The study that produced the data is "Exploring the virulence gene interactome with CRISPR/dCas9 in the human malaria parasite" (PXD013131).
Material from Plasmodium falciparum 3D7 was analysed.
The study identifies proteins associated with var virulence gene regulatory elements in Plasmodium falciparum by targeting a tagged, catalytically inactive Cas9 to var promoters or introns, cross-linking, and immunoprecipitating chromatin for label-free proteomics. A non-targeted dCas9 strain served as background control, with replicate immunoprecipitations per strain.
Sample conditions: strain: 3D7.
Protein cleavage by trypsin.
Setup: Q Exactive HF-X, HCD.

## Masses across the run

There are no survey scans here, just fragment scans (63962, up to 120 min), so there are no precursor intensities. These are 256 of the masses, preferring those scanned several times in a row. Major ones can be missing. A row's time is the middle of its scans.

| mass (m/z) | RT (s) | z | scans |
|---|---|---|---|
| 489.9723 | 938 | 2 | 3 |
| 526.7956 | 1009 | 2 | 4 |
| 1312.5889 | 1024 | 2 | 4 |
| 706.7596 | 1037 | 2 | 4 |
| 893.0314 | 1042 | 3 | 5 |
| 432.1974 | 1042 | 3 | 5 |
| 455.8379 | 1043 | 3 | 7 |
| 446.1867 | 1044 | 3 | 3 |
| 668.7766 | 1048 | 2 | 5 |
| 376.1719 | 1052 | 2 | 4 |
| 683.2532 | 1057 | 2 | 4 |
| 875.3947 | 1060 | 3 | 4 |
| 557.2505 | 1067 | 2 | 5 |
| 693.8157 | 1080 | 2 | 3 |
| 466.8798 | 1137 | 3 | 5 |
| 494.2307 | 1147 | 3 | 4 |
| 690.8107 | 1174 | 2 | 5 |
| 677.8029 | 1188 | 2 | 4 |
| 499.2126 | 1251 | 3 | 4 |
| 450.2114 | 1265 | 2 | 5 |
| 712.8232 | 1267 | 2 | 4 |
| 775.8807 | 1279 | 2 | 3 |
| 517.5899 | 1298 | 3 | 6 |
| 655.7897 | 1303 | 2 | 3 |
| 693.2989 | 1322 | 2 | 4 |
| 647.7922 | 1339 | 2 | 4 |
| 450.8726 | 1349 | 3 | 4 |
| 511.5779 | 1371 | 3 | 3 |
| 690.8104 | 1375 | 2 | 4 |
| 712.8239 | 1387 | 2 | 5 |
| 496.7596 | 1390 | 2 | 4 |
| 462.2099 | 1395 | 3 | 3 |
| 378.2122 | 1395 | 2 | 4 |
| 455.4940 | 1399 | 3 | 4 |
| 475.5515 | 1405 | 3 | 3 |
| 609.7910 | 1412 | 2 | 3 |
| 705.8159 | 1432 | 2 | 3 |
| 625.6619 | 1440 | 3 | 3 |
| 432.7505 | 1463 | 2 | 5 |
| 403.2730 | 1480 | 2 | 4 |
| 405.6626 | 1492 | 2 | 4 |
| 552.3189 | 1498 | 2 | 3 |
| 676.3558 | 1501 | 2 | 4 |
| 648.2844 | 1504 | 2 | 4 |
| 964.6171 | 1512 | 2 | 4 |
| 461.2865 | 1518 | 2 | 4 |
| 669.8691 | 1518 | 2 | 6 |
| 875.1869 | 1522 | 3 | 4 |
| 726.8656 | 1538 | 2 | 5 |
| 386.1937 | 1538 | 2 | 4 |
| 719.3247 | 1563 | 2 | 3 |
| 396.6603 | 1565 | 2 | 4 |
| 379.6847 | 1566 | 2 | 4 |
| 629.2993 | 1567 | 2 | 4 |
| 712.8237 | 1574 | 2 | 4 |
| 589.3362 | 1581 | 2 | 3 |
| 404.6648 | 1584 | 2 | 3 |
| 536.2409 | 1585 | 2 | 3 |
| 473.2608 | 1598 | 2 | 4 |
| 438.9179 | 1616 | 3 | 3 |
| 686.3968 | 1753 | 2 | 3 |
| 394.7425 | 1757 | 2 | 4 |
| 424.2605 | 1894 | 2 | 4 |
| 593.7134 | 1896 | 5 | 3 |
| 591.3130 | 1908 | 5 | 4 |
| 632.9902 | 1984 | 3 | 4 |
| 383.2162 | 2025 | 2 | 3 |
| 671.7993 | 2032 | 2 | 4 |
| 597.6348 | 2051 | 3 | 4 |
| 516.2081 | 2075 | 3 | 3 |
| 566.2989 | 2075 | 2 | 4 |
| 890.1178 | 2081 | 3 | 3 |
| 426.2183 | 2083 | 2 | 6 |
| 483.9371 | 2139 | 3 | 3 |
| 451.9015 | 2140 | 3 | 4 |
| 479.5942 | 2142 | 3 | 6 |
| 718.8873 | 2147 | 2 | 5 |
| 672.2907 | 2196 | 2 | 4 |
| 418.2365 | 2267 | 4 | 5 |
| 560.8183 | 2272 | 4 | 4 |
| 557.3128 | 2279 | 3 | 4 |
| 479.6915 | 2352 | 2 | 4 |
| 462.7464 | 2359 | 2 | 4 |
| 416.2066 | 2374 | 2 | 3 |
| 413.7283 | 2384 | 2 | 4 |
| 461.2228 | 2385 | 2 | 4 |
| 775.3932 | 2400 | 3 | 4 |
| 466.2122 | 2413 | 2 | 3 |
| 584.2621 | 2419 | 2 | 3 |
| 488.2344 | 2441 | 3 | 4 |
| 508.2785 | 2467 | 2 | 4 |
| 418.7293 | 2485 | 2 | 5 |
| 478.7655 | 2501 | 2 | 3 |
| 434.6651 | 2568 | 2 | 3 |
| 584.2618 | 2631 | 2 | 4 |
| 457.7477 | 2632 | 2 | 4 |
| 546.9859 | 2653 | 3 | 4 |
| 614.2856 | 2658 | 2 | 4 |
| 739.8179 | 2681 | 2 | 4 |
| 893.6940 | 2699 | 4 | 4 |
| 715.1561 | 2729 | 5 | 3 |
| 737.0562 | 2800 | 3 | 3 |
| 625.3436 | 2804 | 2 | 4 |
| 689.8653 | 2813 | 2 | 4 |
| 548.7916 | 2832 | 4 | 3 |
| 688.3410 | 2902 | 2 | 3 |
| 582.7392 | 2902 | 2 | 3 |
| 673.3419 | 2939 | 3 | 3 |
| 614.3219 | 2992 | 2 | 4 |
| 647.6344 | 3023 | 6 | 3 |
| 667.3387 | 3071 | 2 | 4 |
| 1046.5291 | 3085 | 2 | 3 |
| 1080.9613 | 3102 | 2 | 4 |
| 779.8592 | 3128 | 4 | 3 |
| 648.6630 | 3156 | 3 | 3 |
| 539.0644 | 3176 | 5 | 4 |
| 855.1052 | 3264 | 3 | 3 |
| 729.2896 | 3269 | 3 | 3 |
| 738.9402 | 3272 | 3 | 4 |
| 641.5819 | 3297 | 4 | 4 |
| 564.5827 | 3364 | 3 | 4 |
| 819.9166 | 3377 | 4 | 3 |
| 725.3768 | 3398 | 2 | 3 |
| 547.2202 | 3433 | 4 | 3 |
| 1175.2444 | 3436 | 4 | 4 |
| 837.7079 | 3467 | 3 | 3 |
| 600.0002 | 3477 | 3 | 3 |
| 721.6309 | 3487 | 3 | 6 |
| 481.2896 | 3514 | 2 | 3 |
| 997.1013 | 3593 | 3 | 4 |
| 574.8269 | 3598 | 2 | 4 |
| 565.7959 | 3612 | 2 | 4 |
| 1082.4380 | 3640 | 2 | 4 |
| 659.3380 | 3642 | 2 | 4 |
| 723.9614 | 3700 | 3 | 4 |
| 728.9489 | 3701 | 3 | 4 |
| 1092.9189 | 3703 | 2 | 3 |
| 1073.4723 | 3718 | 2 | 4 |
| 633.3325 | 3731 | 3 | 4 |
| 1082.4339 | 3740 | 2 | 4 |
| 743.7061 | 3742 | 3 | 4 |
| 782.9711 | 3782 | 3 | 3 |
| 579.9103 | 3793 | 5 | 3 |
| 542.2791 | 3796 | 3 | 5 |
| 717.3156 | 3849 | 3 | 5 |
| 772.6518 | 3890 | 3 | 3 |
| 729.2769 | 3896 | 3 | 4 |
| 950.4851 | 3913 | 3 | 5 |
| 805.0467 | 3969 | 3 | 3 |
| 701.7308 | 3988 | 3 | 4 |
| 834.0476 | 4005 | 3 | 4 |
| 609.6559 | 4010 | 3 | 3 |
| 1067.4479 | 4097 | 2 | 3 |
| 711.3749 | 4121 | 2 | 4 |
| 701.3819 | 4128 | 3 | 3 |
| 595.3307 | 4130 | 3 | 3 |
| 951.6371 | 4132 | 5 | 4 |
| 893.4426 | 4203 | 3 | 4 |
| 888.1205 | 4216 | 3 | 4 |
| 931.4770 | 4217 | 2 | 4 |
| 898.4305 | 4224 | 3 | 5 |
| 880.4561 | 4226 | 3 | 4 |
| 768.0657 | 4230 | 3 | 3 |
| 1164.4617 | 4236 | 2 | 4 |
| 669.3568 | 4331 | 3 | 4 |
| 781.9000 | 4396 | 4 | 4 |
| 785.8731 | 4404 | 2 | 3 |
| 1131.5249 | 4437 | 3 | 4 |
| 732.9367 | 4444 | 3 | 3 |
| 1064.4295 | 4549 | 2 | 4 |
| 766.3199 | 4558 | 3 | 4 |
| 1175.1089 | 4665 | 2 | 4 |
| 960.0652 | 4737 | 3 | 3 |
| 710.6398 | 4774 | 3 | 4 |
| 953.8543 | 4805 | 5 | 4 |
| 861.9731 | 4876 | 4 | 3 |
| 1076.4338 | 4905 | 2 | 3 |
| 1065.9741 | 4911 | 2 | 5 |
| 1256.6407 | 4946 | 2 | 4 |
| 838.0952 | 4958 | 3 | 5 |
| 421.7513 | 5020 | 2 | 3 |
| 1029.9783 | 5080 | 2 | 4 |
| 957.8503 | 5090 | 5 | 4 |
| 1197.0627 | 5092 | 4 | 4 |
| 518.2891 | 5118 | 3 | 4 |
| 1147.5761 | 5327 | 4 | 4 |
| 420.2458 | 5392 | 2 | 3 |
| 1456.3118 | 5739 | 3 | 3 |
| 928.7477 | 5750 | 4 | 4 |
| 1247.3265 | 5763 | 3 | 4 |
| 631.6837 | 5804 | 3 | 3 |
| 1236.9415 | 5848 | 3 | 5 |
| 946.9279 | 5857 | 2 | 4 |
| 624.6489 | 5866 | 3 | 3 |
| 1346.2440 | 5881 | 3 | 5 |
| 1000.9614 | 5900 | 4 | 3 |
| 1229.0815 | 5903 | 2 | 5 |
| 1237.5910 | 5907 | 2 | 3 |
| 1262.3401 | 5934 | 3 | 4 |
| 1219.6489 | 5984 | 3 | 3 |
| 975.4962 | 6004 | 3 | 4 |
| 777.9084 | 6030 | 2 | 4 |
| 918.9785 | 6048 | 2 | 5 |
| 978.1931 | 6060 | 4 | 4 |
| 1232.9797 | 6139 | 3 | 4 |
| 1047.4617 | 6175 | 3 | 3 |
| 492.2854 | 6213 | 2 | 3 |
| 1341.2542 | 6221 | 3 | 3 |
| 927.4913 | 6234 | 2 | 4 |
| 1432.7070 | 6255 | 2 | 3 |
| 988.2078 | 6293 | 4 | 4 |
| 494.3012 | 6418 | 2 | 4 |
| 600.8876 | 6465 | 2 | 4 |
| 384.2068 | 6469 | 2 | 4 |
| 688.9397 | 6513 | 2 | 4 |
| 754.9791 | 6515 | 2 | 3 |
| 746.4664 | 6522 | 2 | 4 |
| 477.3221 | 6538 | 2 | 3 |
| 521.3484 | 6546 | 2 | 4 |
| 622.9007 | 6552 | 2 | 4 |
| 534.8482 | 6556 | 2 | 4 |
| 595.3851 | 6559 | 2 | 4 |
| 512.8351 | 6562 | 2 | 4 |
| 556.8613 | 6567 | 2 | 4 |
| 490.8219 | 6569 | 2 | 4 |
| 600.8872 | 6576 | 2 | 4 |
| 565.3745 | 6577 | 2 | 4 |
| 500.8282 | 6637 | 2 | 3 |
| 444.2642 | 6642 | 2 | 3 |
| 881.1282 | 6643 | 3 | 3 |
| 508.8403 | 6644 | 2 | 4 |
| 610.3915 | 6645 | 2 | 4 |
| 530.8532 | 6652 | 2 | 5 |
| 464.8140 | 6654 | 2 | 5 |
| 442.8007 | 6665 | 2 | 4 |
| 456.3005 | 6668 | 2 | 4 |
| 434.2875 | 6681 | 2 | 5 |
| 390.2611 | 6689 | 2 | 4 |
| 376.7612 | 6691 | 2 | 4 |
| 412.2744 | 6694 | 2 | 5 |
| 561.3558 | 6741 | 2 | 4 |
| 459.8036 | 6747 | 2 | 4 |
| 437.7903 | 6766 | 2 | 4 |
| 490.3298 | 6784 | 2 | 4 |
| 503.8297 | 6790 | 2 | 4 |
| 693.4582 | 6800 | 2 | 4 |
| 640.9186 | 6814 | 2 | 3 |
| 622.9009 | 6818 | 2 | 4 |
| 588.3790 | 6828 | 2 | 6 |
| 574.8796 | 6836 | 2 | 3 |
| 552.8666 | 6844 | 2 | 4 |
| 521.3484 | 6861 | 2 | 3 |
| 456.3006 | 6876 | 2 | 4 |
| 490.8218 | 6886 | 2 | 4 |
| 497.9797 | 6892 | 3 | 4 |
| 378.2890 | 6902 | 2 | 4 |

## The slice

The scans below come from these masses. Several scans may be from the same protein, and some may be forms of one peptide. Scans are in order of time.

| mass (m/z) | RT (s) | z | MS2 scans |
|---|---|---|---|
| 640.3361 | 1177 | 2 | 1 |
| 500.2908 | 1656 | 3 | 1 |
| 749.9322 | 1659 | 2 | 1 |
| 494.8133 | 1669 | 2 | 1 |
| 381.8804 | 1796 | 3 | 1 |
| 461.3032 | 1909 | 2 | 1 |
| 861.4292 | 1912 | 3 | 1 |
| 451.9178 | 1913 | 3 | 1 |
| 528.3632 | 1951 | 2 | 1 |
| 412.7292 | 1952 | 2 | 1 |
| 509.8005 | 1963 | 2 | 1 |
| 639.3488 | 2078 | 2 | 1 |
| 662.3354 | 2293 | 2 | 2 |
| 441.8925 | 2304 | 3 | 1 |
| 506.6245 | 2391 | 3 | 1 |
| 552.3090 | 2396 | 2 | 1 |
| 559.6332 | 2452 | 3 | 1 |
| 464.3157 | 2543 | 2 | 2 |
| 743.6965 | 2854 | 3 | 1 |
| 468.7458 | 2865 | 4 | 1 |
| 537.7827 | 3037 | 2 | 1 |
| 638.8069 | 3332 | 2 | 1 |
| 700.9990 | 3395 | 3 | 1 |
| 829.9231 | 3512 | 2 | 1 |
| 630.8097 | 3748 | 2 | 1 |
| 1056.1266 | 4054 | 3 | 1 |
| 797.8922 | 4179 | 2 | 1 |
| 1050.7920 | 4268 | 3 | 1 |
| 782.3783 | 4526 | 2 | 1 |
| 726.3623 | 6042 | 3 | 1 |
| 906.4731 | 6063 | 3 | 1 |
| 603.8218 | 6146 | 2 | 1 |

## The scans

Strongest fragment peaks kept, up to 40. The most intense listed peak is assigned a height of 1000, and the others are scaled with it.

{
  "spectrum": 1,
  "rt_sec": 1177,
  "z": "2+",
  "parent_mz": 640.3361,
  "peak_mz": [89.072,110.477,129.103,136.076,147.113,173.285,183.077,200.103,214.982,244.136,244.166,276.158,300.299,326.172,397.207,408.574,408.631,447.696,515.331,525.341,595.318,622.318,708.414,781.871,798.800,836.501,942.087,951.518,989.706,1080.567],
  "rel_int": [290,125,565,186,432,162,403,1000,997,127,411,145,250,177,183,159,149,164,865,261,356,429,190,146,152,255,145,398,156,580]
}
Match: AQEDKLRYEK
Assignment confidence: 0.99
Other contenders: nothing close
Protein: High mobility group protein B1 (PF3D7_1202900, Q8I616)
Fragment ions: 129.10 [y1-H2O] | 136.08 [imm Y] | 147.11 [y1] | 183.08 [b2-NH3] | 200.10 [b2] | 276.16 [y2] | 595.32 [y4] | 708.41 [y5] | 836.50 [y6] | 951.52 [y7] | 1080.57 [y8]

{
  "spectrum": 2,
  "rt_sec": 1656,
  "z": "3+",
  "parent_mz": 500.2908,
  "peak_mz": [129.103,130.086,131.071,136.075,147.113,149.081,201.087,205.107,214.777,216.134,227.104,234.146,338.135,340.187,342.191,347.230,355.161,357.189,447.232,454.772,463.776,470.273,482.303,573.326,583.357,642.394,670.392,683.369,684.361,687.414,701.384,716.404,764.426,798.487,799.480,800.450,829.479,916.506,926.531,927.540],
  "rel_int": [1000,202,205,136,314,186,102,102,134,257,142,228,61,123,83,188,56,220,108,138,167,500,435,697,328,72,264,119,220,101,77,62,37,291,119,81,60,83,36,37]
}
Match: RAEIISKQPELSK
Assignment confidence: 0.99
Other contenders: nothing close
Protein: High mobility group protein B1 (PF3D7_1202900, Q8I616)
Fragment ions: 129.10 [y1-H2O] | 130.09 [y1-NH3] | 147.11 [y1] | 201.09 [int AE] | 216.13 [y2-H2O] | 227.10 [int PE] | 234.15 [y2] | 340.19 [int PEL] | 342.19 [y6-H2O++] | 347.23 [y3] | 355.16 [int QPE] | 357.19 [b3] | 454.77 [b8-H2O++] | 463.78 [b8++] | 470.27 [b4] | 573.33 [y5] | 583.36 [b5] | 642.39 [a6] | 670.39 [b6] | 683.37 [y6-H2O] | 684.36 [y6-NH3] | 701.38 [y6] | 798.49 [b7] | 829.48 [y7] | 916.51 [y8]

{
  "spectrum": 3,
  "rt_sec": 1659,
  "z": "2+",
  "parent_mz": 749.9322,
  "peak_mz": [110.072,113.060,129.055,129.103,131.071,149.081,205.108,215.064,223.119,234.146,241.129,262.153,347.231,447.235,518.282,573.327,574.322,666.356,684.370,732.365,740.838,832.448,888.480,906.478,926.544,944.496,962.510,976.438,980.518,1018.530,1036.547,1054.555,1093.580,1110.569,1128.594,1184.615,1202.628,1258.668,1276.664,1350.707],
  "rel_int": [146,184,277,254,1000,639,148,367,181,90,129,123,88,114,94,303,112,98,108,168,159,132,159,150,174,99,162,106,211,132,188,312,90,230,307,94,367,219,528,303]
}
Same neutral mass as scan 2, in a different charge state and at about the same time. The peaks in common include scan 2's y2, y3 and y5.
Match: RAEIISKQPELSK
Assignment confidence: 0.90
Other contenders: nothing close
Protein: High mobility group protein B1 (PF3D7_1202900, Q8I616)
Fragment ions: 129.10 [y1-H2O] | 234.15 [y2] | 347.23 [y3] | 573.33 [y5] | 684.37 [y6-NH3] | 926.54 [b8]

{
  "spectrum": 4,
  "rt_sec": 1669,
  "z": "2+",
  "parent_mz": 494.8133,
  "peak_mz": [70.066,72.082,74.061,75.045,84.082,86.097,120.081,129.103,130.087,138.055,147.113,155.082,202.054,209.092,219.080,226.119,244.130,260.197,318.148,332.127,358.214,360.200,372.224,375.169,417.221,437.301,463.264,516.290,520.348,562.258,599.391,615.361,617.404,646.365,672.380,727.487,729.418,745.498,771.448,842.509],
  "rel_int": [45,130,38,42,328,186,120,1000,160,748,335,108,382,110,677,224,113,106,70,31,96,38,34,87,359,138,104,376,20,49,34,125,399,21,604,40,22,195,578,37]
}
Match: DKKPLFLK
Assignment confidence: 0.99
Other contenders: nothing close
Protein: 60S ribosomal protein L7a (PF3D7_1424400, Q8ILL2)
Fragment ions: 70.07 [imm P] | 84.08 [imm K-NH3] | 86.10 [imm L/I] | 120.08 [imm F] | 129.10 [y1-H2O] | 130.09 [y1-NH3] | 147.11 [y1] | 226.12 [b2-H2O] | 244.13 [b2] | 260.20 [y2] | 358.21 [int PLF] | 372.22 [b3] | 437.30 [y7++] | 520.35 [y4] | 617.40 [y5] | 745.50 [y6] | 842.51 [b7]
Probably mixed in: AM(+15.99)VGVVGAGGR [z=2] - 219.08 [b2] | 318.15 [b3] | 360.20 [y4] | 375.17 [b4] | 417.22 [y5] | 516.29 [y6] | 615.36 [y7] | 672.38 [y8] | 771.45 [y9]

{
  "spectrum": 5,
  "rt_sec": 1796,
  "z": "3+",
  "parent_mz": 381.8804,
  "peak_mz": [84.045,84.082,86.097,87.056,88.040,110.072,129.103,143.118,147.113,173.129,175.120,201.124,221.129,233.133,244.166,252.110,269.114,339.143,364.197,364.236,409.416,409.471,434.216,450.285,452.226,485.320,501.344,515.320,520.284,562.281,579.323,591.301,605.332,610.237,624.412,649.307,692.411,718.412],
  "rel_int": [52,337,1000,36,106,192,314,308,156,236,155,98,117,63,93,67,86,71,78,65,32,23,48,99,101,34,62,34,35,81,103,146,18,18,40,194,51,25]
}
Match: HNSLLEFKR
Assignment confidence: 0.99
Other contenders: nothing close
Protein: Protein DOP1 homolog PFC0245c (PFC0245c, O97239)
Fragment ions: 84.05 [imm E-H2O] | 84.08 [imm K-NH3] | 86.10 [imm L/I] | 87.06 [imm N] | 110.07 [imm H] | 175.12 [y1] | 252.11 [b2] | 339.14 [b3] | 434.22 [b4-H2O] | 450.29 [y3] | 452.23 [b4] | 579.32 [y4] | 692.41 [y5]

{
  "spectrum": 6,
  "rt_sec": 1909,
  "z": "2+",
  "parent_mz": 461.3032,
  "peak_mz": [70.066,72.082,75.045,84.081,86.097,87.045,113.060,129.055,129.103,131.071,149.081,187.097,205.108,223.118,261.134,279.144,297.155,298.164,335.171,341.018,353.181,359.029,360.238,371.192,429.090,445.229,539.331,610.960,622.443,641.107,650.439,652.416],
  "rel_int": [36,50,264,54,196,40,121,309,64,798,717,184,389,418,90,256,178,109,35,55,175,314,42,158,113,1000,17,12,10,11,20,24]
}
Match: IRLVPAPR
Assignment confidence: 0.90
Other contenders: nothing close
Protein: Small ribosomal subunit protein uS5 (PF3D7_1447000, Q8IL02)
Fragment ions: 70.07 [imm P] | 72.08 [imm V] | 86.10 [imm L/I] | 539.33 [y5] | 622.44 [a6] | 650.44 [b6] | 652.42 [y6]

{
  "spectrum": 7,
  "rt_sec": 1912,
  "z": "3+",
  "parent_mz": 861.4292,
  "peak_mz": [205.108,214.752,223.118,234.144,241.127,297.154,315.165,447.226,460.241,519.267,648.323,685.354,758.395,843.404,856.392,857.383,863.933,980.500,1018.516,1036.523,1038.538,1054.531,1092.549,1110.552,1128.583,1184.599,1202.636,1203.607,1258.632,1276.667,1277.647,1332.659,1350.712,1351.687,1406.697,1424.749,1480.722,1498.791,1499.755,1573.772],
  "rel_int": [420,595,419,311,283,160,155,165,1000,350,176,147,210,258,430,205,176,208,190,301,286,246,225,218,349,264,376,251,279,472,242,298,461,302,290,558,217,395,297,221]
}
Match: LM(+15.99)ELHTDPKEESGKNVNALPESK
Assignment confidence: 0.60
Other contenders: nothing close
Protein: Small ribosomal subunit protein eS1 (RPS3A, O97313), if the peptide is right
Fragment ions: 234.14 [y2] | 460.24 [y4] | 758.40 [y7] | 856.39 [b7] | 1110.55 [b20++]

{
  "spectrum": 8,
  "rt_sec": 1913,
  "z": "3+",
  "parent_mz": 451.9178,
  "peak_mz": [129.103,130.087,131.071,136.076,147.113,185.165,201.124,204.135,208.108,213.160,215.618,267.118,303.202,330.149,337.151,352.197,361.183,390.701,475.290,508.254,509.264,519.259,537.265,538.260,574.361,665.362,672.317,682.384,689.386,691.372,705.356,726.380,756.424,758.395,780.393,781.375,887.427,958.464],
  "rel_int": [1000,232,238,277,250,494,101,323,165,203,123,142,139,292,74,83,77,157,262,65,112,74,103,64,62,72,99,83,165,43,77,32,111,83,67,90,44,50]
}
Match: QPELS(-18.01)KDVATVGK
Assignment confidence: 0.50
Other contenders: QPE(-18.01)LSKDVATVGK (prob. 0.35)
These differ only in where the modification sits.
Protein: High mobility group protein B1 (PF3D7_1202900, Q8I616)
Fragment ions under the best match: 129.10 [y1-H2O] | 130.09 [y1-NH3] | 147.11 [y1] | 204.14 [y2] | 208.11 [b2-H2O] | 303.20 [y3] | 337.15 [b3-H2O] | 390.70 [b7++] | 475.29 [y5] | 519.26 [b5-H2O] | 537.27 [b5] | 574.36 [y6] | 665.36 [b6] | 689.39 [y7] | 780.39 [b7]

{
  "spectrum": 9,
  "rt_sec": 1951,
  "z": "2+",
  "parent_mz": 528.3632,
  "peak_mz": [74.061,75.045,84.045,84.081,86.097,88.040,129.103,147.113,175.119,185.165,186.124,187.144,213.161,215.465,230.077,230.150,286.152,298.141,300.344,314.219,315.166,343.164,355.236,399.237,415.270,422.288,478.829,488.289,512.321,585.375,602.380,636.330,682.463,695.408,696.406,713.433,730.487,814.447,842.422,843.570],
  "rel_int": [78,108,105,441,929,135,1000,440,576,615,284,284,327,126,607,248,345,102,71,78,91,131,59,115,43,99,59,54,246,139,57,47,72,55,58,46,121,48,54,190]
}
Match: VLLKDLVKK
Assignment confidence: 0.99
Other contenders: nothing close
Protein: Small ribosomal subunit protein eS1 (RPS3A, O97313)
Fragment ions: 84.08 [imm K-NH3] | 86.10 [imm L/I] | 88.04 [imm D] | 129.10 [y1-H2O] | 147.11 [y1] | 185.17 [a2] | 213.16 [b2] | 422.29 [y7++] | 478.83 [y8++] | 602.38 [y5] | 682.46 [b6] | 730.49 [y6] | 843.57 [y7]

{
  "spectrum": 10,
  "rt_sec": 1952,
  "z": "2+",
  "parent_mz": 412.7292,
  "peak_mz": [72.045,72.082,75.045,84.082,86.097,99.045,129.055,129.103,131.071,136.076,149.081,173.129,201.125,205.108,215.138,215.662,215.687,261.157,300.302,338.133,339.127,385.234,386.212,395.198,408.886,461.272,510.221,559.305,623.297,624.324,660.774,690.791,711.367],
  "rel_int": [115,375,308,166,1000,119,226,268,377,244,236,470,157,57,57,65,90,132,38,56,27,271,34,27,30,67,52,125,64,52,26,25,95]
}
Match: LSYSLNK
Assignment confidence: 0.70
Other contenders: nothing close
Protein: Signal recognition particle receptor subunit beta (PF3D7_1246800, Q8I4W4), if the peptide is right
Fragment ions: 84.08 [imm K-NH3] | 86.10 [imm L/I] | 129.10 [y1-H2O] | 136.08 [imm Y] | 173.13 [a2] | 201.13 [b2] | 261.16 [y2] | 338.13 [int SYS] | 461.27 [y4] | 624.32 [y5] | 711.37 [y6]

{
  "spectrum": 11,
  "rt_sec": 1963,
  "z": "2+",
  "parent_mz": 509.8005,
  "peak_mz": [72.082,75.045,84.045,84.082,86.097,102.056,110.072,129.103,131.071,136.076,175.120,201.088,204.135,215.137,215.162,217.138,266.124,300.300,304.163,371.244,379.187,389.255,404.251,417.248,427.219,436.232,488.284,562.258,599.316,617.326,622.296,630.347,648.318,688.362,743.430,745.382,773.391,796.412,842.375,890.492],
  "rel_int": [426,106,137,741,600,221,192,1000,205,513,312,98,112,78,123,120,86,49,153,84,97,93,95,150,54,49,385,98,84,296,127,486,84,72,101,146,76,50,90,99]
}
Match: KFIPESIGK
Assignment confidence: 0.99
Other contenders: nothing close
Protein: Small ribosomal subunit protein eS1 (RPS3A, O97313)
Fragment ions: 84.05 [imm E-H2O] | 84.08 [imm K-NH3] | 86.10 [imm L/I] | 102.06 [imm E] | 129.10 [y1-H2O] | 204.14 [y2] | 371.24 [b3-H2O] | 389.26 [b3] | 404.25 [y4] | 427.22 [int IPES] | 630.35 [y6] | 743.43 [y7] | 890.49 [y8]
Probably mixed in: VGGHAAEYGAEALER [z=3] - 175.12 [y1] | 304.16 [y2] | 417.25 [y3] | 488.28 [y4] | 617.33 [y5] | 622.30 [b7] | 688.36 [y6] | 745.38 [y7] | 842.38 [b9]

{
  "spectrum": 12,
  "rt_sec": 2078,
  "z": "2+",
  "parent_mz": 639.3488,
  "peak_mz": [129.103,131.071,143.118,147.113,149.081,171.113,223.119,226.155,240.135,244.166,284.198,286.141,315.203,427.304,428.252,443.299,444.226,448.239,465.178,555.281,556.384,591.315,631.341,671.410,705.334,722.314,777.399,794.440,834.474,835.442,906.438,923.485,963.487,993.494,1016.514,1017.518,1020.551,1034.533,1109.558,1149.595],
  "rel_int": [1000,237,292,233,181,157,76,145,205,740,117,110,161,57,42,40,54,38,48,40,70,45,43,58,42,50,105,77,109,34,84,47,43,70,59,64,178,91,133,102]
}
Match: KEWYDLKAPK
Assignment confidence: 0.99
Other contenders: nothing close
Protein: Small ribosomal subunit protein eS1 (RPS3A, O97313)
Fragment ions: 129.10 [y1-H2O] | 147.11 [y1] | 226.16 [y2-H2O] | 240.14 [b2-H2O] | 244.17 [y2] | 315.20 [y3] | 428.25 [int DLKA] | 443.30 [y4] | 444.23 [b3] | 465.18 [int WYD] | 556.38 [y5] | 671.41 [y6] | 722.31 [b5] | 834.47 [y7] | 963.49 [b7] | 1016.51 [b8-H2O] | 1017.52 [b8-H2O M+1] | 1020.55 [y8] | 1034.53 [b8] | 1149.60 [y9]

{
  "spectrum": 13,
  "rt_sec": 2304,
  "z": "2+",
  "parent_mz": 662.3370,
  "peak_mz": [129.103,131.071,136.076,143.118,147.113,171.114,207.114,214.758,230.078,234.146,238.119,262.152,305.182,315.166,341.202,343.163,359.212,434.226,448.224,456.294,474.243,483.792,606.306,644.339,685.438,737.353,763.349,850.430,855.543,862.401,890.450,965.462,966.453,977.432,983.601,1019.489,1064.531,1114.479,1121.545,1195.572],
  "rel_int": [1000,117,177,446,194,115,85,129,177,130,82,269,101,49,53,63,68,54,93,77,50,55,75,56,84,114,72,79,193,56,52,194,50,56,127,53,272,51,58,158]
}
Match: KMVDIMTAEASK
Assignment confidence: 0.99
Other contenders: nothing close
Protein: Small ribosomal subunit protein eS1 (RPS3A, O97313)
Fragment ions: 129.10 [y1-H2O] | 147.11 [y1] | 234.15 [y2] | 305.18 [y3] | 341.20 [b3-H2O] | 359.21 [b3] | 434.23 [y4] | 474.24 [b4] | 606.31 [y6] | 737.35 [y7] | 850.43 [y8] | 890.45 [b8] | 965.46 [y9] | 1019.49 [b9] | 1064.53 [y10] | 1195.57 [y11]

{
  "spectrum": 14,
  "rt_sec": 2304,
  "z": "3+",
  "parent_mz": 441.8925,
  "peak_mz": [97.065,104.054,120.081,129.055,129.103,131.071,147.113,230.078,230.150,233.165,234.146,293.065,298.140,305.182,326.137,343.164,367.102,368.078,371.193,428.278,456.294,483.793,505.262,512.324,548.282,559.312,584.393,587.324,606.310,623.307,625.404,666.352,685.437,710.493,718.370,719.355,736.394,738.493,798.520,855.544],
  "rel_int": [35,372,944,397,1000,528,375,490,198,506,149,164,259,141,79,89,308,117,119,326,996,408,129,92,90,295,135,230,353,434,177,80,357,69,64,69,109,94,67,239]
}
Same neutral mass as scan 13, at another charge and at about the same time. The peaks in common include scan 13's y1, y2, y3 and y6.
Match: KMVDIMTAEASK
Assignment confidence: 0.99
Other contenders: nothing close
Protein: Small ribosomal subunit protein eS1 (RPS3A, O97313)
Fragment ions: 104.05 [imm M] | 129.10 [y1-H2O] | 147.11 [y1] | 234.15 [y2] | 305.18 [y3] | 505.26 [y5] | 587.32 [b5] | 606.31 [y6] | 718.37 [b6]

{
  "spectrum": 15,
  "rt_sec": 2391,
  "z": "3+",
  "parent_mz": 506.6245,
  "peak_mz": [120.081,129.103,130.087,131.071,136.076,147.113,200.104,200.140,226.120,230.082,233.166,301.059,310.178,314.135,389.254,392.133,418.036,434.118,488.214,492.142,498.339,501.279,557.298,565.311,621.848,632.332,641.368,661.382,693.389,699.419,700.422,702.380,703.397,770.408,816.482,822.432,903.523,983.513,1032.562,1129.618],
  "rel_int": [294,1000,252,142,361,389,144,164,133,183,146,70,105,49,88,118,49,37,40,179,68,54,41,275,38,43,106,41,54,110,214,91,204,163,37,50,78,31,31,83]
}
Relative to scan 11, the neutral mass is about 499.27 Da heavier. The peaks in common include that scan's b3. Shifted by that mass: scan 11's y2 to 703.40 (y6 here), y4 to 903.52 (y8 here).
Match: KFIPESIGKEIEK
Assignment confidence: 0.99
Other contenders: nothing close
Protein: Small ribosomal subunit protein eS1 (RPS3A, O97313)
Fragment ions: 120.08 [imm F] | 129.10 [y1-H2O] | 130.09 [y1-NH3] | 147.11 [y1] | 314.14 [int PES] | 389.25 [b3] | 565.31 [b10++] | 621.85 [b11++] | 702.38 [b6] | 703.40 [y6] | 816.48 [y7] | 903.52 [y8] | 1032.56 [y9] | 1129.62 [b10]

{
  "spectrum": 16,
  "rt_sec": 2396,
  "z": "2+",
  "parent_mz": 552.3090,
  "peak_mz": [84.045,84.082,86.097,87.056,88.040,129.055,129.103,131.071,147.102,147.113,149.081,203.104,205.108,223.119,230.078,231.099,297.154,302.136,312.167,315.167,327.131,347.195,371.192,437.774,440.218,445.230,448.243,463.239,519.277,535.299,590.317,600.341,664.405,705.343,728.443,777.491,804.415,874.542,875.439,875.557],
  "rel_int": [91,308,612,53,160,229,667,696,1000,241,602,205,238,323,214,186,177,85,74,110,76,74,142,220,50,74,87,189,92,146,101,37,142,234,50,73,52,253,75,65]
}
Match: DNPLIFEKK
Assignment confidence: 0.98
Other contenders: nothing close
Protein: 60S ribosomal protein L7a (PF3D7_1424400, Q8ILL2)
Fragment ions: 84.05 [imm E-H2O] | 84.08 [imm K-NH3] | 86.10 [imm L/I] | 87.06 [imm N] | 88.04 [a1] | 129.10 [y1-H2O] | 147.11 [y1] | 230.08 [b2] | 327.13 [b3] | 437.77 [y7++] | 440.22 [b4] | 600.34 [int PLIFE] | 664.41 [y5] | 777.49 [y6] | 874.54 [y7]

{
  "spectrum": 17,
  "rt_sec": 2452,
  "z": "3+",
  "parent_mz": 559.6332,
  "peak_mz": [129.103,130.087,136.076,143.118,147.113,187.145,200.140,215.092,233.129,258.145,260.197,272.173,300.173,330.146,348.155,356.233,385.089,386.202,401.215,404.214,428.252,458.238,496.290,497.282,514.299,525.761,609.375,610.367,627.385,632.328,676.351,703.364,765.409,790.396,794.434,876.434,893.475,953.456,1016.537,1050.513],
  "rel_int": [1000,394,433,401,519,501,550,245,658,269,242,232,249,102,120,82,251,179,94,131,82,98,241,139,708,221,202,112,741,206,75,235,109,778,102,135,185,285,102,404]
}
Match: NKGTIIPYSAEVEQK
Assignment confidence: 0.99
Other contenders: nothing close
Protein: Obg-like ATPase 1 (PF3D7_0722400, Q8IBM9)
Fragment ions: 129.10 [y1-H2O] | 130.09 [y1-NH3] | 136.08 [imm Y] | 147.11 [y1] | 258.15 [y2-NH3] | 272.17 [a3] | 330.15 [int PYS-H2O] | 348.16 [int PYS] | 386.20 [y3-H2O] | 401.22 [b4] | 404.21 [y3] | 496.29 [b5-H2O] | 514.30 [b5] | 525.76 [y9++] | 609.38 [b6-H2O] | 627.39 [b6] | 632.33 [y5] | 703.36 [y6] | 790.40 [y7] | 953.46 [y8] | 1050.51 [y9]

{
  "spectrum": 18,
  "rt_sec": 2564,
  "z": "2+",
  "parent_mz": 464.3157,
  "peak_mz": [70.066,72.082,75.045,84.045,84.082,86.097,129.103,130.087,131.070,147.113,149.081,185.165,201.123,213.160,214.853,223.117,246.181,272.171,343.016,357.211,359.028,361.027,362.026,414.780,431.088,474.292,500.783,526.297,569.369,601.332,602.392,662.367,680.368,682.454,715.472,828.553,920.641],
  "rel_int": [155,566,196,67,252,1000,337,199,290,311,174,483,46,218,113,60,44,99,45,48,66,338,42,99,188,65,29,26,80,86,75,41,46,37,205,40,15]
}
Against scan 9, this peptide measures about 128.10 Da lighter. Recurring here: scan 9's b2, b6 and y1. Shifted by that mass, divided by the ion's charge: that scan's y5 to 474.29 (y4 here), y6 to 602.39 (y5 here), y7 to 715.47 (y6 here), y8++ to 414.78 (y7++ here).
Match: VLLKDLVK
Assignment confidence: 0.99
Other contenders: nothing close
Protein: Small ribosomal subunit protein eS1 (RPS3A, O97313)
Fragment ions: 72.08 [imm V] | 84.08 [imm K-NH3] | 86.10 [imm L/I] | 129.10 [y1-H2O] | 130.09 [y1-NH3] | 147.11 [y1] | 185.17 [a2] | 213.16 [b2] | 246.18 [y2] | 357.21 [int LKD] | 414.78 [y7++] | 474.29 [y4] | 569.37 [b5] | 602.39 [y5] | 682.45 [b6] | 715.47 [y6] | 828.55 [y7]

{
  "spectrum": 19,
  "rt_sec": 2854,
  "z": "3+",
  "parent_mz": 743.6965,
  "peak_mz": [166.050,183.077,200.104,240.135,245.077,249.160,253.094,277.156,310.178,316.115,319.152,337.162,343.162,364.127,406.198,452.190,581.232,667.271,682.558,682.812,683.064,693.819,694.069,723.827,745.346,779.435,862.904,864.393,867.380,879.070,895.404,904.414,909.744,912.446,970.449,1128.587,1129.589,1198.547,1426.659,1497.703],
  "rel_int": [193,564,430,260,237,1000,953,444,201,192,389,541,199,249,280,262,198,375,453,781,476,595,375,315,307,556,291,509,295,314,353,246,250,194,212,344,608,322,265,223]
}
Match: IYEVNLADLNNDEDQAHKK
Assignment confidence: 0.90
Other contenders: nothing close
Protein: Small ribosomal subunit protein eS1 (RPS3A, O97313)
Fragment ions: 249.16 [a2] | 277.16 [b2] | 337.16 [int QAH] | 343.16 [int EVN] | 406.20 [b3] | 452.19 [int DQAH] | 862.90 [y15++] | 912.45 [y16++] | 970.45 [y8] | 1198.55 [y10] | 1426.66 [y12] | 1497.70 [y13]

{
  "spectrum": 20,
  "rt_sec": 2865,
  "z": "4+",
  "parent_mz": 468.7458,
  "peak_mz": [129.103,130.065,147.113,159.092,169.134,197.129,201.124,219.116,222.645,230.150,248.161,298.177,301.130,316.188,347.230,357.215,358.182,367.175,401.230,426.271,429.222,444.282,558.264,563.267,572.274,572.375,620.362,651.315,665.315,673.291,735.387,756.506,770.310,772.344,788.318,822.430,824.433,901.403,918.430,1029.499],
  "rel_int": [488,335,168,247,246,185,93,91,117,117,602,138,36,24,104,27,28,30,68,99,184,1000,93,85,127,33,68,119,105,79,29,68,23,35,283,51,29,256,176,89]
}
Match: GRGSAEDDLKNWVPVTK
Assignment confidence: 0.99
Other contenders: nothing close
Protein: Small ribosomal subunit protein uS5 (PF3D7_1447000, Q8IL02)
Fragment ions: 129.10 [y1-H2O] | 147.11 [y1] | 159.09 [imm W] | 169.13 [int VP-CO] | 197.13 [int VP] | 201.12 [int VT] | 222.65 [y4++] | 230.15 [y2-H2O] | 248.16 [y2] | 298.18 [int PVT] | 301.13 [int NW] | 347.23 [y3] | 357.22 [int DLK] | 358.18 [b4] | 426.27 [y4-H2O] | 429.22 [b5] | 444.28 [y4] | 558.26 [b6] | 563.27 [b11-H2O++] | 572.27 [b11++] | 665.32 [b12++] | 673.29 [b7] | 770.31 [b8-H2O] | 788.32 [b8] | 901.40 [b9] | 1029.50 [b10]

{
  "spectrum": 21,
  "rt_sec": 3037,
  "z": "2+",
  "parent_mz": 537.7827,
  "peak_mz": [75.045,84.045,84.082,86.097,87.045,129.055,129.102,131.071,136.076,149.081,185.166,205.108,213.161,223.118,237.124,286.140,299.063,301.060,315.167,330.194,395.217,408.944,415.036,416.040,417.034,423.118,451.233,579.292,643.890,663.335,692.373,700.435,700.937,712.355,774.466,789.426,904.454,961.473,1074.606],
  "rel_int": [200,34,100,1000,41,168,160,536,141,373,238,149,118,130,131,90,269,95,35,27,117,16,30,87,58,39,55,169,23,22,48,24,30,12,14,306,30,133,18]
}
Match: IGDPIQFER
Assignment confidence: 0.99
Other contenders: nothing close
Protein: glutamine--tRNA ligase (PF3D7_1331700, Q8IE10)
Fragment ions: 84.05 [imm E-H2O] | 86.10 [imm L/I] | 286.14 [b3] | 395.22 [y6++] | 451.23 [y3] | 579.29 [y4] | 692.37 [y5] | 789.43 [y6] | 904.45 [y7] | 961.47 [y8]

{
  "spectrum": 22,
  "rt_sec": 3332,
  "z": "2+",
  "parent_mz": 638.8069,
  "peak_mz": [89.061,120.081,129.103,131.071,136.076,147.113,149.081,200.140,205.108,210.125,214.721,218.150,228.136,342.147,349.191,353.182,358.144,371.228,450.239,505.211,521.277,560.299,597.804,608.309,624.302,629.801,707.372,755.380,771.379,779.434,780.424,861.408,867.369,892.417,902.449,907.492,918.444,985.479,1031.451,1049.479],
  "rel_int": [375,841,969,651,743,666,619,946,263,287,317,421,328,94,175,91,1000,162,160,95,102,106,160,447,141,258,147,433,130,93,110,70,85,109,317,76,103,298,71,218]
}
Match: QVM(+15.99)FFSATMAK
Assignment confidence: 0.99
Other contenders: nothing close
Protein: RNA helicase (PF3D7_0209800, Q9TY94)
Fragment ions: 120.08 [imm F] | 129.10 [y1-H2O] | 147.11 [y1] | 200.14 [a2] | 210.13 [b2-H2O] | 218.15 [y2] | 228.14 [b2] | 349.19 [y3] | 358.14 [b3-NH3] | 450.24 [y4] | 505.21 [b4-NH3] | 521.28 [y5] | 608.31 [y6] | 629.80 [parent-H2O++] | 755.38 [y7] | 902.45 [y8] | 985.48 [y9-CH4SO] | 1049.48 [y9]

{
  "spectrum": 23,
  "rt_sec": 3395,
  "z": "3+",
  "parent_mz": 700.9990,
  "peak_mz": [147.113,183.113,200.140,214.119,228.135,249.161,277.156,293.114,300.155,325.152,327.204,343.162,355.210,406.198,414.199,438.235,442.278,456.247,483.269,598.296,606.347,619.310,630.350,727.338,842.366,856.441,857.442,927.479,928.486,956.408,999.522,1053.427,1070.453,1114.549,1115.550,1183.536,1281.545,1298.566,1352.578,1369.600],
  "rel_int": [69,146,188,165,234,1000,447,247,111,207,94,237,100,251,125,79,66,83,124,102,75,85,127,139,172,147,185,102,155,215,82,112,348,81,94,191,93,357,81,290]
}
Relative to scan 19, this peptide measures about 128.09 Da lighter. The peaks in common include that scan's b2 and b3. Shifted by that mass: that scan's y8 to 842.37 (y7 here), y10 to 1070.45 (y9 here), y12 to 1298.57 (y11 here), y13 to 1369.60 (y12 here).
Match: IYEVNLADLNNDEDQAHK
Assignment confidence: 0.99
Other contenders: nothing close
Protein: Small ribosomal subunit protein eS1 (RPS3A, O97313)
Fragment ions: 147.11 [y1] | 200.14 [int NL-CO] | 214.12 [int VN] | 228.14 [int NL] | 249.16 [a2] | 277.16 [b2] | 293.11 [int YE] | 300.16 [int LAD] | 325.15 [int EVN-H2O] | 327.20 [int VNL] | 343.16 [int EVN] | 355.21 [y3] | 406.20 [b3] | 414.20 [int NLAD] | 456.25 [int EVNL] | 483.27 [y4] | 598.30 [y5] | 619.31 [b5] | 727.34 [y6] | 842.37 [y7] | 956.41 [y8] | 1053.43 [y9-NH3] | 1070.45 [y9] | 1183.54 [y10] | 1281.55 [y11-NH3] | 1298.57 [y11] | 1352.58 [y12-NH3] | 1369.60 [y12]

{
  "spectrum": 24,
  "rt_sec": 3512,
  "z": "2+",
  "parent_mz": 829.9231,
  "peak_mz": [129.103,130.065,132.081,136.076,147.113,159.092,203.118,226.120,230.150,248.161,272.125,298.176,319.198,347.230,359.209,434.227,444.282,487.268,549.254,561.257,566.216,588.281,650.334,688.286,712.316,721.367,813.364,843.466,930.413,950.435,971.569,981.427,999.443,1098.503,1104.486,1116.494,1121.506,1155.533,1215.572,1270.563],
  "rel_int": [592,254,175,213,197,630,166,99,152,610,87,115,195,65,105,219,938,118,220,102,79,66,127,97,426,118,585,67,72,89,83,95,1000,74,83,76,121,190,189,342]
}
Against scan 20, the neutral mass is about 213.12 Da lighter. Recurring here: that scan's y1, y2, y3 and y4. Shifted by that mass: that scan's b9 to 688.29 (b7 here).
Match: GSAEDDLKNWVPVTK
Assignment confidence: 0.99
Other contenders: nothing close
Protein: Small ribosomal subunit protein uS5 (PF3D7_1447000, Q8IL02)
Fragment ions: 129.10 [y1-H2O] | 147.11 [y1] | 159.09 [imm W] | 230.15 [y2-H2O] | 248.16 [y2] | 298.18 [int PVT] | 347.23 [y3] | 444.28 [y4] | 688.29 [b7] | 843.47 [y7] | 930.41 [b9] | 971.57 [y8] | 1116.49 [b10] | 1215.57 [b11]

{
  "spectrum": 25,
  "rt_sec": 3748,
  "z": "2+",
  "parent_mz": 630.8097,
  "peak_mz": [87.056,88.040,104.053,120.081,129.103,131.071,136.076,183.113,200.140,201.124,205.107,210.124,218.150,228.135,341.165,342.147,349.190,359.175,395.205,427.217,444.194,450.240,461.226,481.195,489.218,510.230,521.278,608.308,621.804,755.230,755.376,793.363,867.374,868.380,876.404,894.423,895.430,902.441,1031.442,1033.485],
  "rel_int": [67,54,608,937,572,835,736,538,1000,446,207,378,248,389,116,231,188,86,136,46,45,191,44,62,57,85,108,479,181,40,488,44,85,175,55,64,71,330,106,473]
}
Against scan 22, this peptide measures about 15.99 Da lighter. Shared peaks include that scan's b2, y2, y3, y4, y5, y6, y7 and y8. Moved by the same mass: that scan's y9 to 1033.49.
Match: QVMFFSATMAK
Assignment confidence: 0.99
Other contenders: nothing close
Protein: RNA helicase (PF3D7_0209800, Q9TY94)
Fragment ions: 104.05 [imm M] | 120.08 [imm F] | 129.10 [y1-H2O] | 200.14 [a2] | 201.12 [y2-NH3] | 210.12 [b2-H2O] | 218.15 [y2] | 228.14 [b2] | 341.17 [b3-H2O] | 342.15 [b3-NH3] | 349.19 [y3] | 359.18 [b3] | 450.24 [y4] | 489.22 [b4-NH3] | 521.28 [y5] | 608.31 [y6] | 621.80 [parent-H2O++] | 755.38 [y7] | 793.36 [b7-H2O] | 894.42 [b8-H2O] | 895.43 [b8-H2O M+1] | 902.44 [y8] | 1033.49 [y9]

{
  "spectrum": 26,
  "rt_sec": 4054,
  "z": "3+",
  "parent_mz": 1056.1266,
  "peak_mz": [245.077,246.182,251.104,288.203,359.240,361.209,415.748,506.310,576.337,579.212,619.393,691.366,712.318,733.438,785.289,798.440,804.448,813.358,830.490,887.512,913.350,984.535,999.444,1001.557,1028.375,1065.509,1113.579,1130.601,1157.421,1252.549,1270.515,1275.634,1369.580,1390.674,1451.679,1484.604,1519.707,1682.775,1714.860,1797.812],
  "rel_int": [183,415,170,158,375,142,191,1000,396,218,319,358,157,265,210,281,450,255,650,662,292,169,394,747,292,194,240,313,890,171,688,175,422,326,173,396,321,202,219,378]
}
Match: (+42.01)-ASM(+15.99)DHNAQDELVDYEDDENILDSKDVK
Assignment confidence: 0.98
Other contenders: nothing close
Protein: RNA helicase (PF3D7_0209800, Q9TY94)
Fragment ions: 245.08 [int DE] | 246.18 [y2] | 361.21 [y3] | 576.34 [y5] | 579.21 [b10++] | 691.37 [y6] | 785.29 [b7] | 804.45 [y7] | 913.35 [b8] | 1028.38 [b9] | 1157.42 [b10] | 1270.52 [b11] | 1275.63 [y11] | 1369.58 [b12] | 1390.67 [y12] | 1484.60 [b13] | 1519.71 [y13] | 1682.78 [y14] | 1797.81 [y15]

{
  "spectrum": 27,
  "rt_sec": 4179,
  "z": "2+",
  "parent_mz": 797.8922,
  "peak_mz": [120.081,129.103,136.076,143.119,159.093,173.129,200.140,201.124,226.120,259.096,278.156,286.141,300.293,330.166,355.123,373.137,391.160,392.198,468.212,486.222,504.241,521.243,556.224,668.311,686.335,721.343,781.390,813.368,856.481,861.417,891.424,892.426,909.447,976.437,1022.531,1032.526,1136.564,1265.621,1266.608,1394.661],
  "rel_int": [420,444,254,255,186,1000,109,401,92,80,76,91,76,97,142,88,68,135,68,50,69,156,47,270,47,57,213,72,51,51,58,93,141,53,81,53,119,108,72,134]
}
Match: TVEENLQLFENMK
Assignment confidence: 0.99
Other contenders: nothing close
Protein: glutamine--tRNA ligase (PF3D7_1331700, Q8IE10)
Fragment ions: 120.08 [imm F] | 129.10 [y1-H2O] | 173.13 [a2] | 201.12 [b2] | 278.16 [y2] | 330.17 [b3] | 355.12 [int EEN-H2O] | 373.14 [int EEN] | 391.16 [int FEN] | 392.20 [y3] | 486.22 [int EENL] | 521.24 [y4] | 556.22 [b5-NH3] | 668.31 [y5] | 686.34 [b6] | 781.39 [y6] | 892.43 [y7-NH3] | 909.45 [y7] | 1022.53 [y8] | 1136.56 [y9] | 1265.62 [y10] | 1394.66 [y11]

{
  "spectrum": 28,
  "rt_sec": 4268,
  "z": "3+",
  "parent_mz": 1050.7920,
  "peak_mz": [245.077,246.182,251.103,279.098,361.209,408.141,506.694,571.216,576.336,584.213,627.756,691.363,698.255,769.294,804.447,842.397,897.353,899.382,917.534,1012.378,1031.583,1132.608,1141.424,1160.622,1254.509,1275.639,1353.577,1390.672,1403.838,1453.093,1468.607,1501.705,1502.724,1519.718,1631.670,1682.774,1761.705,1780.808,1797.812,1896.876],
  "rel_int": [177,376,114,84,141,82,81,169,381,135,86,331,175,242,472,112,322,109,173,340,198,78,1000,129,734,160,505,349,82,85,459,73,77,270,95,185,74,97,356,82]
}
Relative to scan 26, the neutral mass is about 16.00 Da lighter. Recurring here: that scan's y5, y6, y7, y11, y12, y13, y14 and y15. Moved by the same mass, divided by the ion's charge: scan 26's b7 to 769.29, b8 to 897.35, b9 to 1012.38, b10 to 1141.42, b10++ to 571.22.
Match: (+42.01)-ASMDHNAQDELVDYEDDENILDSKDVK
Assignment confidence: 0.99
Other contenders: nothing close
Protein: RNA helicase (PF3D7_0209800, Q9TY94)
Fragment ions: 245.08 [int DE] | 246.18 [y2] | 251.10 [int DY-CO] | 279.10 [int DY] | 361.21 [y3] | 408.14 [int DYE] | 506.69 [b9++] | 571.22 [b10++] | 576.34 [y5] | 584.21 [b5] | 627.76 [b11++] | 691.36 [y6] | 698.26 [b6] | 769.29 [b7] | 804.45 [y7] | 897.35 [b8] | 917.53 [y8] | 1012.38 [b9] | 1031.58 [y9] | 1141.42 [b10] | 1160.62 [y10] | 1254.51 [b11] | 1275.64 [y11] | 1353.58 [b12] | 1390.67 [y12] | 1453.09 [b25++] | 1468.61 [b13] | 1501.71 [y13-H2O] | 1519.72 [y13] | 1631.67 [b14] | 1682.77 [y14] | 1797.81 [y15] | 1896.88 [y16]

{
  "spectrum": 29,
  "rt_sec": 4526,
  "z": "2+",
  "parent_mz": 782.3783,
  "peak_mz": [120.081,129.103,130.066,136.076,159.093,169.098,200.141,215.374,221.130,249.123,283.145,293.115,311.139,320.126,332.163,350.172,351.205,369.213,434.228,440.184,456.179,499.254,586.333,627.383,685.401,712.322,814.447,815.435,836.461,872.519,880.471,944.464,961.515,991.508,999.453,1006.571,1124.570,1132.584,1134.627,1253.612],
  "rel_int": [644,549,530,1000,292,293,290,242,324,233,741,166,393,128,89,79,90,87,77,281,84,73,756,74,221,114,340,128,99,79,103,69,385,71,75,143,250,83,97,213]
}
Match: FYEYFEVPLNSR
Assignment confidence: 0.99
Other contenders: nothing close
Protein: AP2 domain transcription factor (PF3D7_0604100, C6KSN9)
Fragment ions: 120.08 [imm F] | 136.08 [imm Y] | 283.15 [a2] | 293.12 [int YE] | 311.14 [b2] | 440.18 [b3] | 456.18 [int YEY] | 586.33 [y5] | 685.40 [y6] | 814.45 [y7] | 961.52 [y8] | 1124.57 [y9] | 1253.61 [y10]

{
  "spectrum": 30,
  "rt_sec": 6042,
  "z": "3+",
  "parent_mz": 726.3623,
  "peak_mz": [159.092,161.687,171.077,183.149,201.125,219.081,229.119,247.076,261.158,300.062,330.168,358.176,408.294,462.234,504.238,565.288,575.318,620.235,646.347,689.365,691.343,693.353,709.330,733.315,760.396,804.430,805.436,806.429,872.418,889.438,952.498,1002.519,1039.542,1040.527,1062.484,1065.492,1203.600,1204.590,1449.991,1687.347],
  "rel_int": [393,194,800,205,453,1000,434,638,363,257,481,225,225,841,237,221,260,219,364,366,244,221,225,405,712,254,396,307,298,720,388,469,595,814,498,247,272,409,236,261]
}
Match: FQDDNITIDIIENALSNNK
Assignment confidence: 0.99
Other contenders: nothing close
Protein: Protein DOP1 homolog PFC0245c (PFC0245c, O97239)
Fragment ions: 261.16 [y2] | 330.17 [int TID] | 358.18 [y3-NH3] | 462.23 [y4] | 575.32 [y5] | 620.24 [b5] | 646.35 [y6] | 733.32 [b6] | 760.40 [y7] | 872.42 [y8-NH3] | 889.44 [y8] | 1002.52 [y9] | 1062.48 [b9]

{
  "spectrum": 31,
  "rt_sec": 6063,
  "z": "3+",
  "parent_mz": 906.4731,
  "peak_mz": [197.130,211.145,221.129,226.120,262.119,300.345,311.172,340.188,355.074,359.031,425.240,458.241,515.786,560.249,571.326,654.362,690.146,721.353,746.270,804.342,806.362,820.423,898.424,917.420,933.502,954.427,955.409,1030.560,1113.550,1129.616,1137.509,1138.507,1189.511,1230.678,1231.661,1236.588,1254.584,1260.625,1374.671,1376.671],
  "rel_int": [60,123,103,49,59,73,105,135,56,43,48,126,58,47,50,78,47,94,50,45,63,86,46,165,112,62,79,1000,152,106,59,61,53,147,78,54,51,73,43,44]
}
Match: DKDTTNELPVFNLTVPLVDNTMLK
Assignment confidence: 0.90
Other contenders: nothing close
Protein: glutamine--tRNA ligase (PF3D7_1331700, Q8IE10)
Fragment ions: 197.13 [int PV] | 211.15 [int LP] | 226.12 [b2-H2O] | 262.12 [int FN] | 340.19 [int ELP] | 425.24 [int PLVD] | 458.24 [int PVFN] | 515.79 [y9++] | 571.33 [int PVFNL] | 721.35 [y6] | 804.34 [b7] | 820.42 [y7] | 917.42 [b8] | 933.50 [y8] | 1030.56 [y9] | 1113.55 [b10] | 1129.62 [y10] | 1230.68 [y11] | 1260.63 [b11] | 1374.67 [b12]

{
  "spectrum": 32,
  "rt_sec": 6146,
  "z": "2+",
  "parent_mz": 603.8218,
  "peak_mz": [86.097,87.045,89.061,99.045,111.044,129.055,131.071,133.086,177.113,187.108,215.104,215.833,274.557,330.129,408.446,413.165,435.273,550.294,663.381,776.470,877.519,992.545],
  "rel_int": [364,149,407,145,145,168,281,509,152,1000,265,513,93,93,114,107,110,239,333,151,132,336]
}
Match: DVDTLLDIFR
Assignment confidence: 0.99
Other contenders: nothing close
Protein: Cyclin-dependent kinase 2 homolog (PF3D7_0415300, Q8I1T4)
Fragment ions: 86.10 [imm L/I] | 187.11 [a2] | 215.10 [b2] | 330.13 [b3] | 413.17 [b4-H2O] | 435.27 [y3] | 550.29 [y4] | 663.38 [y5] | 776.47 [y6] | 877.52 [y7] | 992.55 [y8]

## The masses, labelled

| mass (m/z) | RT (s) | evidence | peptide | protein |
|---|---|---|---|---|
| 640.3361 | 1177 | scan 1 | AQEDKLRYEK | High mobility group protein B1 (Q8I616) |
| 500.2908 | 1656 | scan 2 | RAEIISKQPELSK | High mobility group protein B1 (Q8I616) |
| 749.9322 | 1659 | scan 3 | RAEIISKQPELSK | High mobility group protein B1 (Q8I616) |
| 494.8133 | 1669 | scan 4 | DKKPLFLK | 60S ribosomal protein L7a (Q8ILL2) |
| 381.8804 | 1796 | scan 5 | HNSLLEFKR | PFC0245c |
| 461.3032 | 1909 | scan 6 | IRLVPAPR | Small ribosomal subunit protein uS5 (Q8IL02) |
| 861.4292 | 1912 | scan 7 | LM(+15.99)ELHTDPKEESGKNVNALPESK (uncertain) | RPS3A, if the peptide is right |
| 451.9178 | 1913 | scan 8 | QPELS(-18.01)KDVATVGK (site uncertain) | High mobility group protein B1 (Q8I616) |
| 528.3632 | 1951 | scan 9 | VLLKDLVKK | RPS3A |
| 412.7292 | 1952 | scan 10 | LSYSLNK (uncertain) | Signal recognition particle receptor subunit beta (Q8I4W4), if the peptide is right |
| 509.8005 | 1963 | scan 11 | KFIPESIGK | RPS3A |
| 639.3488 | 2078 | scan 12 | KEWYDLKAPK | RPS3A |
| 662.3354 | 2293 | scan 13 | KMVDIMTAEASK | RPS3A |
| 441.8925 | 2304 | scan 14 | KMVDIMTAEASK | RPS3A |
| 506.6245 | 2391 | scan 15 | KFIPESIGKEIEK | RPS3A |
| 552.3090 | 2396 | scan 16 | DNPLIFEKK | 60S ribosomal protein L7a (Q8ILL2) |
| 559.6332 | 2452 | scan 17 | NKGTIIPYSAEVEQK | Obg-like ATPase 1 (Q8IBM9) |
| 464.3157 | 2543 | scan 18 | VLLKDLVK | RPS3A |
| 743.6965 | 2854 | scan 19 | IYEVNLADLNNDEDQAHKK | RPS3A |
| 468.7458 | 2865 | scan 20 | GRGSAEDDLKNWVPVTK | Small ribosomal subunit protein uS5 (Q8IL02) |
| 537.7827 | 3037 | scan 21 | IGDPIQFER | glutamine--tRNA ligase (Q8IE10) |
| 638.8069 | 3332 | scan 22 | QVM(+15.99)FFSATMAK | RNA helicase (Q9TY94) |
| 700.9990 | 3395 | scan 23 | IYEVNLADLNNDEDQAHK | RPS3A |
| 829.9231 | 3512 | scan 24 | GSAEDDLKNWVPVTK | Small ribosomal subunit protein uS5 (Q8IL02) |
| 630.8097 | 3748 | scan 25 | QVMFFSATMAK | RNA helicase (Q9TY94) |
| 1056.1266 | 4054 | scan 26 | (+42.01)-ASM(+15.99)DHNAQDELVDYEDDENILDSKDVK | RNA helicase (Q9TY94) |
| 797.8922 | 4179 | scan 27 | TVEENLQLFENMK | glutamine--tRNA ligase (Q8IE10) |
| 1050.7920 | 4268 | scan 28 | (+42.01)-ASMDHNAQDELVDYEDDENILDSKDVK | RNA helicase (Q9TY94) |
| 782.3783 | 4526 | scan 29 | FYEYFEVPLNSR | AP2 domain transcription factor (C6KSN9) |
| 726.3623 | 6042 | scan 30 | FQDDNITIDIIENALSNNK | PFC0245c |
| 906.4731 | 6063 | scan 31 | DKDTTNELPVFNLTVPLVDNTMLK | glutamine--tRNA ligase (Q8IE10) |
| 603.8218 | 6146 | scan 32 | DVDTLLDIFR | Cyclin-dependent kinase 2 homolog (Q8I1T4) |

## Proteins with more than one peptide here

- Scans 1, 2, 3 and 8: 3 peptides of High mobility group protein B1 (PF3D7_1202900, Q8I616). These scans cover residues 36-55 and 76-85 of its 97 residues.
- Scans 4 and 16: 2 peptides of 60S ribosomal protein L7a (PF3D7_1424400, Q8ILL2). These scans cover residues 41-49 and 143-150 of its 283 residues.
- Scans 5 and 30: 2 peptides of Protein DOP1 homolog PFC0245c (PFC0245c, O97239). These scans cover residues 1804-1812 and 2031-2049 of its 3933 residues.
- Scans 6, 20 and 24: 3 peptides of Small ribosomal subunit protein uS5 (PF3D7_1447000, Q8IL02). These scans cover residues 30-46 and 179-186 of its 272 residues.
- Scans 9, 11, 12, 13, 14, 15, 18, 19 and 23: 8 peptides of Small ribosomal subunit protein eS1 (RPS3A, O97313). These scans cover residues 27-36, 65-83 and 167-199 of its 262 residues. Scan 7 may belong here too.
- Scans 21, 27 and 31: 3 peptides of glutamine--tRNA ligase (PF3D7_1331700, Q8IE10). These scans cover residues 404-416, 839-847 and 854-877 of its 918 residues.
- Scans 22, 25, 26 and 28: 2 peptides of RNA helicase (PF3D7_0209800, Q9TY94). These scans cover residues 2-28 and 254-264 of its 457 residues.